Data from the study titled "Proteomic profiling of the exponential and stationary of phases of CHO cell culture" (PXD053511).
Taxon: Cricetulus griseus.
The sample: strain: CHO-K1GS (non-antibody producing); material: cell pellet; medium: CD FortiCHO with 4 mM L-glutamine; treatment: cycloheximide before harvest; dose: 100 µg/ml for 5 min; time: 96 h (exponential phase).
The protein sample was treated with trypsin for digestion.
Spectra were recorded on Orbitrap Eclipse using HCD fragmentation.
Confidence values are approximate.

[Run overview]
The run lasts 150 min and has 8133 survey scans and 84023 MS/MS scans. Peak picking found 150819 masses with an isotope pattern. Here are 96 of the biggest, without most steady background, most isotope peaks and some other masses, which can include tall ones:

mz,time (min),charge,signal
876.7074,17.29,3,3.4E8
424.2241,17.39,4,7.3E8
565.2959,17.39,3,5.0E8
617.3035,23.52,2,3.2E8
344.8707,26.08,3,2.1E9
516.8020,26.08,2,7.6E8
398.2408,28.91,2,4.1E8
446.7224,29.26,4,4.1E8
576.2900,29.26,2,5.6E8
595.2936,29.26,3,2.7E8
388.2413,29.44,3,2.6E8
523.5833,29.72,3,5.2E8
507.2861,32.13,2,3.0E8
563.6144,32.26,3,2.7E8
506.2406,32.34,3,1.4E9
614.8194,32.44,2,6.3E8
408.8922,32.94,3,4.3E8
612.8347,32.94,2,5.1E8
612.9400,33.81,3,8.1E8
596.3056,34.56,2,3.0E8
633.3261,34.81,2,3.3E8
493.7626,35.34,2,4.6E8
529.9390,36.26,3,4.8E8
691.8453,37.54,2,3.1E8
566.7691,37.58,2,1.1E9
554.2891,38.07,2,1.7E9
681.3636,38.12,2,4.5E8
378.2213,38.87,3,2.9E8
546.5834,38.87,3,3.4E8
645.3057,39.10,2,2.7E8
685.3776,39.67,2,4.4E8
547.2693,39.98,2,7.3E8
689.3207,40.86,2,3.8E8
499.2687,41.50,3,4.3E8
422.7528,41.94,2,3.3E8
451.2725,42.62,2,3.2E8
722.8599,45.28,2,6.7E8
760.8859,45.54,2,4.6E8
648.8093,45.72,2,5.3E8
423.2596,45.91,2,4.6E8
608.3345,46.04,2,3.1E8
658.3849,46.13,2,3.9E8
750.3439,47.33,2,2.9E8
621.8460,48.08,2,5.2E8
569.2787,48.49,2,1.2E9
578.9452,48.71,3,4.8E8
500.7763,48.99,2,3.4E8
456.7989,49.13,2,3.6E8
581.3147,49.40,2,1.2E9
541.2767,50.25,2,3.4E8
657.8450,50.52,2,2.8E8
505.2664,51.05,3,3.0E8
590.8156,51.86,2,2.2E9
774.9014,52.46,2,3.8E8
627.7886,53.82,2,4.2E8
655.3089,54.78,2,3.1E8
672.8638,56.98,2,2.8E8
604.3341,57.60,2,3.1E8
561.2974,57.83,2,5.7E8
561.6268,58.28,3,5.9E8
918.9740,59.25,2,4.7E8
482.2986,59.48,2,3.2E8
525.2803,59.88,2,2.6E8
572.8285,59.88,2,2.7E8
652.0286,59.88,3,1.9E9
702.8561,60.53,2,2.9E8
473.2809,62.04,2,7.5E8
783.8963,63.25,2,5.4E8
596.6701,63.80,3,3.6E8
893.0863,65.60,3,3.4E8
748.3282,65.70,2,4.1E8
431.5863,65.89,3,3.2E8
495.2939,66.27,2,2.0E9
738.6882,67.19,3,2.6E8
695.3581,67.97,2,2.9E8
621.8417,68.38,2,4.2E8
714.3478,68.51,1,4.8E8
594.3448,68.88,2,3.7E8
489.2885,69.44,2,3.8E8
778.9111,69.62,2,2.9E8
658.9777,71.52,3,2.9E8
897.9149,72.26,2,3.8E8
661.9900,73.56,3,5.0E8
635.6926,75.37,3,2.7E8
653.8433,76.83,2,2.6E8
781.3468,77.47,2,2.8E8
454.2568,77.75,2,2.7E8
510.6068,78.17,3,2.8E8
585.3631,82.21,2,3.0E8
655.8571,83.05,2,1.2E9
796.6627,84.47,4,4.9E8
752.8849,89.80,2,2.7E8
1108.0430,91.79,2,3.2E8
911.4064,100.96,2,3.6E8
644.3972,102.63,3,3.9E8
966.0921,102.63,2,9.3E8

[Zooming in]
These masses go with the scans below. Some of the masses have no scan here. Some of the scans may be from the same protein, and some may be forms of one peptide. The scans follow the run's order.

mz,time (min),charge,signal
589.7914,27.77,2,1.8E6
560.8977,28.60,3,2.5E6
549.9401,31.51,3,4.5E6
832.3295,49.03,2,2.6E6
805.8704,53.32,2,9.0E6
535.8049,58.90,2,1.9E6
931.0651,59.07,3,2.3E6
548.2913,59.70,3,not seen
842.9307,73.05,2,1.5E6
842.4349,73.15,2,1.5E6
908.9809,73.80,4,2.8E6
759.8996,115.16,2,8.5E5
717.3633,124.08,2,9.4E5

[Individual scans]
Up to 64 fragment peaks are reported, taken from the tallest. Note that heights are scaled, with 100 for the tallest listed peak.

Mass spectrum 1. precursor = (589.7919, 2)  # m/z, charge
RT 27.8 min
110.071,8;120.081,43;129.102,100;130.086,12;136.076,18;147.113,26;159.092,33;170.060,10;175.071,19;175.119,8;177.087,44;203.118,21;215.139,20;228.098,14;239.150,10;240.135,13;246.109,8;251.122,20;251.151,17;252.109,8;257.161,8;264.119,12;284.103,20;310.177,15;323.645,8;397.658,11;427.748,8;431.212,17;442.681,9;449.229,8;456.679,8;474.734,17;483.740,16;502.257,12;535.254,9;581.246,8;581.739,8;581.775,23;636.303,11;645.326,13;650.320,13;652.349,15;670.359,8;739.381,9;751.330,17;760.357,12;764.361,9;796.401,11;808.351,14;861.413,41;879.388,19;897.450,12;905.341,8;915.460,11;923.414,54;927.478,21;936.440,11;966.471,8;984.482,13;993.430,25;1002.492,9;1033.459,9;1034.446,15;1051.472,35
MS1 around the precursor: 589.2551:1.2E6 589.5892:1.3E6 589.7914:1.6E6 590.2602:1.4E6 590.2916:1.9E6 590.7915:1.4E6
Assignments: 177.087 (y2 +SA) | 264.119 (y3 +S) | 808.351 (y9) | 936.440 (y10 +K) | 670.359 (b6) | 915.460 (b9 +SGT) | 1002.492 (b10 +S) | 246.109 (y3-18) | 652.349 (b6-18) | 739.381 (b7-18) | 796.401 (b8-18) | 897.450 (b9-18) | 449.229 (b9-18^2) | 984.482 (b10-18) | 215.139 (a2)
Proposed peptide: ELKPMASGTSSA
Assignment confidence: highly likely
Probable co-eluting peptide: KQYDSFTYK [z=2] - 147.113 (y1) | 257.161 (b2) | 310.177 (y2) | 535.254 (b4) | 645.326 (y5) | 760.357 (y6) | 923.414 (y7) | 1033.459 (b8) | 1051.472 (y8)

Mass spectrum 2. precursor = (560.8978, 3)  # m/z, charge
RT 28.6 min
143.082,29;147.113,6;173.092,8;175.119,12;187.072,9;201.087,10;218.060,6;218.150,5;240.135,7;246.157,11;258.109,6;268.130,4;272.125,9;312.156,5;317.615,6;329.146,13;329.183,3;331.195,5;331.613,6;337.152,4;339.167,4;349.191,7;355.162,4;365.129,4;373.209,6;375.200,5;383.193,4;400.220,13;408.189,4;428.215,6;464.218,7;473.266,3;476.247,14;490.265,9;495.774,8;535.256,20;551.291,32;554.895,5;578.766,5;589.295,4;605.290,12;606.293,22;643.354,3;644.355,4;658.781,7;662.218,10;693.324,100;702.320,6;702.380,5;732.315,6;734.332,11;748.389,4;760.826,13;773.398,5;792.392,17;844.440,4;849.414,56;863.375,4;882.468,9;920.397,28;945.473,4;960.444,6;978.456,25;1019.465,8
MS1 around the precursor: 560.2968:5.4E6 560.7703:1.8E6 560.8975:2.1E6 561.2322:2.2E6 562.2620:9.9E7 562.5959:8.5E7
Assignments: 175.119 (y1 +R) | 246.157 (y2 +A) | 375.200 (y3 +E) | 476.247 (y4 +T) | 605.290 (y5 +E) | 734.332 (y6 +E) | 863.375 (y7 +E) | 920.397 (y8 +G) | 1019.465 (y9 +V) | 578.766 (y10^2 +H) | 658.781 (y11^2 +C[Carbamidomethyl]) | 732.315 (y12^2 +F) | 760.826 (y13^2 +G) | 218.060 (b2 +C[Carbamidomethyl]G) | 365.129 (b3 +F) | 662.218 (b5 +C[Carbamidomethyl]H) | 331.613 (b5^2) | 554.895 (precursor-18^3)
Proposed peptide: C[Carbamidomethyl]GFC[Carbamidomethyl]HVGEEETEAR
Assignment confidence: almost certain
Probable co-eluting peptide: AAEGVSAADMAK [z=2] - 143.082 (b2) | 147.113 (y1) | 218.150 (y2) | 272.125 (b3) | 329.146 (b4) | 349.191 (y3) | 428.215 (b5) | 464.218 (y4) | 535.256 (y5) | 606.293 (y6) | 693.324 (y7) | 792.392 (y8) | 849.414 (y9) | 978.456 (y10)

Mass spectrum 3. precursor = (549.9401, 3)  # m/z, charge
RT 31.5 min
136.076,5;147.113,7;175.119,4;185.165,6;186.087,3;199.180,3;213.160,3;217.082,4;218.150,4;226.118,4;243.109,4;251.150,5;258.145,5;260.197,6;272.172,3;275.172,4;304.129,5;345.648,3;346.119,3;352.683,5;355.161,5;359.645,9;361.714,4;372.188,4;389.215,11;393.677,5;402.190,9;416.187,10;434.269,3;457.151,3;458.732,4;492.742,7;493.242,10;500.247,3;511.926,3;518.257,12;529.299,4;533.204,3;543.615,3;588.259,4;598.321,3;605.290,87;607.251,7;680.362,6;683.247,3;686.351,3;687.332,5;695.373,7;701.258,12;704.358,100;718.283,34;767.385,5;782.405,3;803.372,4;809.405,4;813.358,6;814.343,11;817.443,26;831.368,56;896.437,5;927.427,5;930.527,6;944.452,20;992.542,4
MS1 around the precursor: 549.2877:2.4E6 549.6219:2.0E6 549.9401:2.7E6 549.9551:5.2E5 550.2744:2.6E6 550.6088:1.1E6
Assignments: 147.113 (y1 +K) | 275.172 (y2 +Q) | 389.215 (y3 +N) | 518.257 (y4 +E) | 605.290 (y5 +S) | 704.358 (y6 +V) | 352.683 (y6^2) | 817.443 (y7 +L) | 930.527 (y8 +L) | 533.204 (b4) | 718.283 (b6 +GQ) | 359.645 (b6^2) | 831.368 (b7 +L) | 416.187 (b7^2) | 944.452 (b8 +L) | 258.145 (y2-17) | 372.188 (y3-17) | 500.247 (y4-18) | 588.259 (y5-17) | 686.351 (y6-18) | 226.118 (b2-18) | 355.161 (b3-18) | 701.258 (b6-17) | 813.358 (b7-18) | 814.343 (b7-17) | 927.427 (b8-17) | 803.372 (a7) | 185.165 (int(LV-28)) | 186.087 (int(GQ)) | 213.160 (int(LV)) | 217.082 (int(SE)) | 243.109 (int(NQ)) | 346.119 (int(C[Carbamidomethyl]GQ))
Proposed peptide: DKEC[Carbamidomethyl]GQLLVSENQK
Assignment confidence: almost certain

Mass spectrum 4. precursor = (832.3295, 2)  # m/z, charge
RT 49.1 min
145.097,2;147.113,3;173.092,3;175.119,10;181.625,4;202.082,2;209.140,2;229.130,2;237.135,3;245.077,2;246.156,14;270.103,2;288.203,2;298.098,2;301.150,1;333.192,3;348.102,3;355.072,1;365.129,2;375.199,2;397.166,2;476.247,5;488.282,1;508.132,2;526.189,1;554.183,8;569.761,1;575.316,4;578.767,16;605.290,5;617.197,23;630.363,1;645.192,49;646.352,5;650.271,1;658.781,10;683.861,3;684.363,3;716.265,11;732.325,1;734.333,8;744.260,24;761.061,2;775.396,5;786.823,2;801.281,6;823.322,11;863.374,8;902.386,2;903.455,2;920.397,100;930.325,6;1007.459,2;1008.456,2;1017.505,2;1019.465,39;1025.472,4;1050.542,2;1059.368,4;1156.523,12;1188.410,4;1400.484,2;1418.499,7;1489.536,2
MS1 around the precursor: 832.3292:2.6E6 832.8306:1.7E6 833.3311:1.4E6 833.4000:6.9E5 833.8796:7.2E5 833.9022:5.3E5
Compared with scan 2, the neutral mass is about 17.03 Da lighter. The peaks in common include scan 2's y4, y5, y6, y7, y8, y9, y10^2 and y11^2. Shifted by that mass: scan 2's b3 to 348.102, b5 to 645.192.
Assignments: 175.119 (y1 +R) | 246.156 (y2 +A) | 375.199 (y3 +E) | 476.247 (y4 +T) | 605.290 (y5 +E) | 734.333 (y6 +E) | 863.374 (y7 +E) | 920.397 (y8 +G) | 1019.465 (y9 +V) | 1156.523 (y10 +H) | 578.767 (y10^2) | 658.781 (y11^2 +C[Carbamidomethyl]) | 348.102 (b3 +C[Pyro-carbamidomethyl]GF) | 508.132 (b4 +C[Carbamidomethyl]) | 645.192 (b5 +H) | 744.260 (b6 +V) | 801.281 (b7 +G) | 930.325 (b8 +E) | 1059.368 (b9 +E) | 1188.410 (b10 +E) | 1418.499 (b12 +TE) | 1489.536 (b13 +A) | 229.130 (y2-17) | 902.386 (y8-18) | 569.761 (y10-18^2) | 650.271 (y11-17^2) | 1400.484 (b12-18) | 617.197 (a5) | 716.265 (a6) | 823.322 (precursor-18^2) | 209.140 (int(HV-28)) | 237.135 (int(HV)) | 270.103 (int(C[Carbamidomethyl]H-28)) | 298.098 (int(C[Carbamidomethyl]H)) | 365.129 (int(GFC[Carbamidomethyl])) | 397.166 (int(C[Carbamidomethyl]HV))
Proposed peptide: C[Pyro-carbamidomethyl]GFC[Carbamidomethyl]HVGEEETEAR
Assignment confidence: more likely than not

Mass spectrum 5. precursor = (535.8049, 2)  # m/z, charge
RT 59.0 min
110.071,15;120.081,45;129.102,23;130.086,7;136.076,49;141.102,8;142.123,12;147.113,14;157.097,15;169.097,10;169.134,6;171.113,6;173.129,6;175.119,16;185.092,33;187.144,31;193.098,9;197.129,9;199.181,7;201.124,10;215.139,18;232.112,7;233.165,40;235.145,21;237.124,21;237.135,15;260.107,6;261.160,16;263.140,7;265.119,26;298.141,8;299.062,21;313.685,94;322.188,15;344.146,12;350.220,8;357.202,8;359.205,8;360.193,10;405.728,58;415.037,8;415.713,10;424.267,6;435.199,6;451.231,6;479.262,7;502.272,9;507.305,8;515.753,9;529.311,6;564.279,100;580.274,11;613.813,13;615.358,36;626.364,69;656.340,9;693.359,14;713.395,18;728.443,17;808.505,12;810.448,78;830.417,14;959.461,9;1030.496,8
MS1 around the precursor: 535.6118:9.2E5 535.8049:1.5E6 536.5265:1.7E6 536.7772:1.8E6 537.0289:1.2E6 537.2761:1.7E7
Assignments: 175.119 (y1 +R) | 359.205 (y3 +PS) | 529.311 (y5 +GL) | 626.364 (y6 +P) | 313.685 (y6^2) | 713.395 (y7 +S) | 357.202 (y7^2) | 810.448 (y8 +P) | 405.728 (y8^2) | 479.262 (y9^2 +F) | 261.160 (b2 +LF) | 233.165 (a2) | 120.081 (immonium F)
Proposed peptide: LFPSPGLPSR
Assignment confidence: almost certain

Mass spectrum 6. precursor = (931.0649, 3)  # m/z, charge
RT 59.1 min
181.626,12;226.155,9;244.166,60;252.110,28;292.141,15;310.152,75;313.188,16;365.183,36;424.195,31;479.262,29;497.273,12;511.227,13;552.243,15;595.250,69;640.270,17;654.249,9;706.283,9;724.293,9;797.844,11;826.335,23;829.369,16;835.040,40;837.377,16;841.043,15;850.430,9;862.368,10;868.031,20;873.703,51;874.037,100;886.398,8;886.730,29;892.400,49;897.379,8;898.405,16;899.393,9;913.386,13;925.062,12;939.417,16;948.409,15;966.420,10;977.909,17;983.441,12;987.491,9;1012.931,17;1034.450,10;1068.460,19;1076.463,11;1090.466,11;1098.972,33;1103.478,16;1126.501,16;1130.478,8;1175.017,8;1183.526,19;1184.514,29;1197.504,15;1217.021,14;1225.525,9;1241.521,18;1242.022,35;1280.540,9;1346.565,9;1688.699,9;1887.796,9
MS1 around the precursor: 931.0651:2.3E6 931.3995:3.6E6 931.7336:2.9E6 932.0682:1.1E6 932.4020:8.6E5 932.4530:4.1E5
Assignments: 244.166 (y2 +PK) | 595.250 (y5 +PSS[Phospho]) | 724.293 (y6 +E) | 837.377 (y7 +L) | 966.420 (y8 +E) | 1103.478 (y9 +H) | 552.243 (y9^2) | 1346.565 (y11 +NE) | 797.844 (y13^2 +TF) | 862.368 (y14^2 +E) | 1076.463 (y18^2) | 1241.521 (y21^2 +NSE) | 873.703 (y22^3 +H) | 897.379 (y23^3 +A) | 310.152 (b3 +TAH) | 424.195 (b4 +N) | 511.227 (b5 +S) | 640.270 (b6 +E) | 826.335 (b8 +AD) | 939.417 (b9 +L) | 1068.460 (b10 +E) | 1197.504 (b11 +E) | 1688.699 (b15) | 913.386 (b16^2 +H) | 977.909 (b17^2 +E) | 1034.450 (b18^2 +L) | 1098.972 (b19^2 +E) | 226.155 (y2-18) | 313.188 (y3-98) | 497.273 (y5-98) | 706.283 (y6-18) | 948.409 (y8-18) | 292.141 (b3-18) | 1280.540 (b12-18) | 1090.466 (b19-17^2) | 1225.525 (b22-98^2) | 898.405 (precursor-98^3) | 925.062 (precursor-18^3) | 252.110 (int(HN)) | 874.037 (y22^3 M+1) | 1242.022 (y21^2 M+1)
Proposed peptide: TAHNSEADLEETFNEHELEPSS[Phospho]PK
Assignment confidence: almost certain

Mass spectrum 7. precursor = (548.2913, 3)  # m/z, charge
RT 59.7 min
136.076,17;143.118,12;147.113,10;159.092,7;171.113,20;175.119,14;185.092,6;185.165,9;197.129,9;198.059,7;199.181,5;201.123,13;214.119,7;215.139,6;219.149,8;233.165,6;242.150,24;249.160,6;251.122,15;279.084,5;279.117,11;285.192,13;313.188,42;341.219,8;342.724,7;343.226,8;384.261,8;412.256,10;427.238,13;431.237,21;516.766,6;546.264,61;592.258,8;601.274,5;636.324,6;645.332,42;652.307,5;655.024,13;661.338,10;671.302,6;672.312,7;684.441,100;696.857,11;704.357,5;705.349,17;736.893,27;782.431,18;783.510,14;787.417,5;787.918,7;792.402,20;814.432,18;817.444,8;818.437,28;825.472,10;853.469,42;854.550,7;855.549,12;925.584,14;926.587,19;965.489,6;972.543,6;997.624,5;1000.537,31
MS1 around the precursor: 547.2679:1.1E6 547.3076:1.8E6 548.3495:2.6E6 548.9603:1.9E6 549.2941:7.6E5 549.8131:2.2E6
Assignments: nothing assigned
Proposed peptide: unassigned
A peptide near this m/z would explain some peaks: VAAAVPVIISR [z=2] - 171.113 (b2) | 175.119 (y1) | 242.150 (b3) | 313.188 (b4) | 412.256 (b5) | 684.441 (y6) | 783.510 (y7) | 854.550 (y8) | 925.584 (y9)

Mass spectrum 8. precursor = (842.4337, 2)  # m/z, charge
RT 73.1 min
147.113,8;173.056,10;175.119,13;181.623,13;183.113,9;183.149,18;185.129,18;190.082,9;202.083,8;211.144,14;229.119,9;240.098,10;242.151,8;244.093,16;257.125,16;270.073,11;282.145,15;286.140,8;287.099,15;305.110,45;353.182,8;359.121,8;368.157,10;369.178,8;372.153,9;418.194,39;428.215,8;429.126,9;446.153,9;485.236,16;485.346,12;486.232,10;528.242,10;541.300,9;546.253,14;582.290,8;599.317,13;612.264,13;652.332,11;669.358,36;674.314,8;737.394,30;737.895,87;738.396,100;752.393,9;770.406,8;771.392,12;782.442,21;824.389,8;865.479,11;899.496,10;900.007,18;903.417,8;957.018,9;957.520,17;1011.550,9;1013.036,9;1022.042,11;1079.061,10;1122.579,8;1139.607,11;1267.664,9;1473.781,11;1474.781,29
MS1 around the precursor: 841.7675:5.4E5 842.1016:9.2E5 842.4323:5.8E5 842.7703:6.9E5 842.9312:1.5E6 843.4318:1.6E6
Assignments: 190.082 (y2 +GN) | 185.129 (b2 +LA) | 541.300 (b5 +IDQ) | 669.358 (b6 +Q) | 782.442 (b7 +L) | 1011.550 (b9 +TQ) | 1139.607 (b10 +Q) | 1267.664 (b11 +Q) | 173.056 (y2-17) | 287.099 (y3-17) | 528.242 (y5-17) | 652.332 (b6-17) | 865.479 (b8-18) | 1122.579 (b10-17)
Proposed peptide: LAIDQQLTQQQLNGN
Assignment confidence: highly likely

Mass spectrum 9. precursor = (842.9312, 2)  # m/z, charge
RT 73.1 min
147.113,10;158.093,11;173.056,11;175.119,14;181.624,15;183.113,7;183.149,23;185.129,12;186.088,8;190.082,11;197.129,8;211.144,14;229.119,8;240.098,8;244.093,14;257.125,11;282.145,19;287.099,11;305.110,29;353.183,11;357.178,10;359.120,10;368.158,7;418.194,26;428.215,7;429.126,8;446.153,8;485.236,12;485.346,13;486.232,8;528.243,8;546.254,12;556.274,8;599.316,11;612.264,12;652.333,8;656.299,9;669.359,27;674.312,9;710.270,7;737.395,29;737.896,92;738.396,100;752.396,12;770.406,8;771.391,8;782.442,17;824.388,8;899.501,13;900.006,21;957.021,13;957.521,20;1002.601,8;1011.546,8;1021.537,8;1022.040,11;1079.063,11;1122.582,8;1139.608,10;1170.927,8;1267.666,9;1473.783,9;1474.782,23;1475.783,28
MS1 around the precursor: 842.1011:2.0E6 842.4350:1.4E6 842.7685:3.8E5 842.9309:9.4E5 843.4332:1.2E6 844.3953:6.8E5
Compared with scan 8, the neutral mass is about 0.99 Da heavier. Recurring here: that scan's b2, b6, b7, b9, b10, b11 and y2.
Assignments: 190.082 (y2 +GN) | 305.110 (y3 +N[Deamidated]) | 418.194 (y4 +L) | 546.254 (y5 +Q) | 674.312 (y6 +Q) | 185.129 (b2 +LA) | 669.359 (b6) | 782.442 (b7 +L) | 1011.546 (b9 +TQ) | 1139.608 (b10 +Q) | 1267.666 (b11 +Q) | 173.056 (y2-17) | 287.099 (y3-18) | 652.333 (b6-17) | 1122.582 (b10-17) | 357.178 (int(IDQ)) | 428.215 (int(AIDQ)) | 485.236 (int(IDQQ)) | 486.232 (int(TQQQ))
Proposed peptide: LAIDQQLTQQQLN[Deamidated]GN
Assignment confidence: highly likely

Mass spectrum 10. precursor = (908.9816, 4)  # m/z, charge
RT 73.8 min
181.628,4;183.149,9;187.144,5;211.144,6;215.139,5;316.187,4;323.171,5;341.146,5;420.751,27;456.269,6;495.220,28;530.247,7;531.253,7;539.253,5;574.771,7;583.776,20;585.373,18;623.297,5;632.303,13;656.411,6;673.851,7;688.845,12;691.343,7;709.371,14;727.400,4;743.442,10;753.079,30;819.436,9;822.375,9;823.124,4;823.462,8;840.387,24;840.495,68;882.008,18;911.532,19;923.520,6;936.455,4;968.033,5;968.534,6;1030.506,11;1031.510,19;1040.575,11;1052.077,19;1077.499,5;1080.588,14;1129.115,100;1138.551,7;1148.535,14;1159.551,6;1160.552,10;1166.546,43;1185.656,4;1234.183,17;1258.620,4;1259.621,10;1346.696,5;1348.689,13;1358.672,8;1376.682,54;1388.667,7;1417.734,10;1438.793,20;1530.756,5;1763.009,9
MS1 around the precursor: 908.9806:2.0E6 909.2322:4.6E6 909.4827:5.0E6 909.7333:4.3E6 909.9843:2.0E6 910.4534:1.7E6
Assignments: 585.373 (y5) | 656.411 (y6 +A) | 743.442 (y7 +S) | 840.495 (y8 +P) | 420.751 (y8^2) | 911.532 (y9 +A) | 456.269 (y9^2) | 1040.575 (y10 +E) | 1438.793 (y14) | 1763.009 (y17 +PVK) | 882.008 (y17^2) | 968.033 (y19^2 +GD) | 1052.077 (y21^2 +PA) | 1080.588 (y22^2 +G) | 1129.115 (y23^2 +P) | 753.079 (y23^3) | 1185.656 (y24^2 +L) | 1234.183 (y25^2 +P) | 823.124 (y25^3) | 531.253 (b5) | 840.387 (b8 +PPD) | 1166.546 (b12) | 583.776 (b12^2) | 632.303 (b13^2 +P) | 1376.682 (b14 +L) | 688.845 (b14^2) | 1530.756 (b16 +PG) | 823.462 (y8-17) | 822.375 (b8-18) | 1077.499 (b11-18) | 539.253 (b11-18^2) | 1148.535 (b12-18) | 574.771 (b12-18^2) | 623.297 (b13-18^2) | 1358.672 (b14-18) | 1138.551 (a12) | 1348.689 (a14) | 183.149 (int(PL-28)) | 211.144 (int(PL)) | 323.171 (int(PGPA)) | 341.146 (int(PAGD)) | 495.220 (int(PGPAGD)) | 968.534 (y19^2 M+1)
Proposed peptide: ETSGRPPDPTGAPLPGPAGDPVKPTSLEAPSAPLLSR
Assignment confidence: highly likely

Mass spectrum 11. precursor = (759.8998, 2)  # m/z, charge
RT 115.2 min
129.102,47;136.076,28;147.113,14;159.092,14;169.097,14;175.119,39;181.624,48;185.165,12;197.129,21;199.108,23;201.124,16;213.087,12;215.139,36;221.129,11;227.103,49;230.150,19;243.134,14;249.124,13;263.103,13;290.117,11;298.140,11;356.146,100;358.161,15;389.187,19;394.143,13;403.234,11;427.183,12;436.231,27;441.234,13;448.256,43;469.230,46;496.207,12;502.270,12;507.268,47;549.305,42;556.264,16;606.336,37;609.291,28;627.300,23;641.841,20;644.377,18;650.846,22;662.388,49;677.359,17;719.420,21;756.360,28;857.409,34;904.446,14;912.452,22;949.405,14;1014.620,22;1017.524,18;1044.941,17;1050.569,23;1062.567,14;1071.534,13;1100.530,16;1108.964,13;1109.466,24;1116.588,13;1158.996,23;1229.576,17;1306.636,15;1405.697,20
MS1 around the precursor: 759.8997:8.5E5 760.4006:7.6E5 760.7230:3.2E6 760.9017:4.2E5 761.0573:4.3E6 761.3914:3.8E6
Assignments: nothing assigned
Proposed peptide: no peptide assigned

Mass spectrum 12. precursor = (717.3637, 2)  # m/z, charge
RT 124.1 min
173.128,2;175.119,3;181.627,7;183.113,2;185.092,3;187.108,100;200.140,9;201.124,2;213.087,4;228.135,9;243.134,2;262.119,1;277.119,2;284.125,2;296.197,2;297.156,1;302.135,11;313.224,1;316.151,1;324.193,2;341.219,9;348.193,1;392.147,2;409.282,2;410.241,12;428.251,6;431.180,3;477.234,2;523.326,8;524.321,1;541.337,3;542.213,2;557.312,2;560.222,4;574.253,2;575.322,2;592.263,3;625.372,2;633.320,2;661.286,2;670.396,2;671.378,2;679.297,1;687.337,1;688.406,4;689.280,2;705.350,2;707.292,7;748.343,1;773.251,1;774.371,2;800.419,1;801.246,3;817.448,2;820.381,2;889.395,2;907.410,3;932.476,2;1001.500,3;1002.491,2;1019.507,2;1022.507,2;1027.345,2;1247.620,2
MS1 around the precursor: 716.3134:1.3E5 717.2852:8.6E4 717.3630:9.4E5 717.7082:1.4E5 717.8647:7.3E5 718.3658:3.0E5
Assignments: 187.108 (y2 +PA) | 302.135 (y3 +D) | 228.135 (b2 +NL) | 341.219 (b3 +L) | 428.251 (b4 +S) | 541.337 (b5 +L) | 688.406 (b6 +F) | 817.448 (b7 +E) | 932.476 (b8 +D) | 1019.507 (b9 +S) | 1247.620 (b11 +LD) | 284.125 (y3-18) | 324.193 (b3-17) | 410.241 (b4-18) | 523.326 (b5-18) | 670.396 (b6-18) | 671.378 (b6-17) | 800.419 (b7-17) | 1001.500 (b9-18) | 200.140 (a2) | 313.224 (a3) | 173.128 (int(LS-28)) | 183.113 (int(LS-18)) | 185.092 (int(DP-28)) | 201.124 (int(LS)) | 213.087 (int(DP)) | 277.119 (int(FE)) | 316.151 (int(DSL)) | 348.193 (int(SLF)) | 392.147 (int(FED)) | 431.180 (int(DSLD)) | 477.234 (int(SLFE))
Proposed peptide: NLLSLFEDSLDPA
Assignment confidence: almost certain

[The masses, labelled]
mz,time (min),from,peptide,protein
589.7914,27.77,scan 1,ELKPMASGTSSA,Choline transporter-like protein (A0A8C2MXP5)
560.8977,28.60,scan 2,C[Carbamidomethyl]GFC[Carbamidomethyl]HVGEEETEAR,Phf6
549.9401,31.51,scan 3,DKEC[Carbamidomethyl]GQLLVSENQK,Phf6
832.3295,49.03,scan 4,C[Pyro-carbamidomethyl]GFC[Carbamidomethyl]HVGEEETEAR (uncertain),"Phf6, if the peptide is right"
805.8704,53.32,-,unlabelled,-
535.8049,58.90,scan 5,LFPSPGLPSR,Pnpla6
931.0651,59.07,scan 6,TAHNSEADLEETFNEHELEPSS[Phospho]PK,Phf6
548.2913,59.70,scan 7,unlabelled,-
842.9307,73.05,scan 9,LAIDQQLTQQQLN[Deamidated]GN,Phf6
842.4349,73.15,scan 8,LAIDQQLTQQQLNGN,Phf6
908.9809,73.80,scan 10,ETSGRPPDPTGAPLPGPAGDPVKPTSLEAPSAPLLSR,Pnpla6
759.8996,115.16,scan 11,unlabelled,-
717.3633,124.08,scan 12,NLLSLFEDSLDPA,Pkmyt1

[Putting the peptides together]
- Scans 2, 3, 6, 8 and 9: 4 peptides of PHD finger protein 6 (Phf6, G3HGI3). These scans cover residues 25-38, 134-157, 212-225 and 350-364 of its 364 residues. Scan 4 may belong here too.
- Scans 5 and 10: 2 peptides of lysophospholipase (Pnpla6, A0A9J7JI58). These scans cover residues 335-344 and 366-402 of its 1355 residues.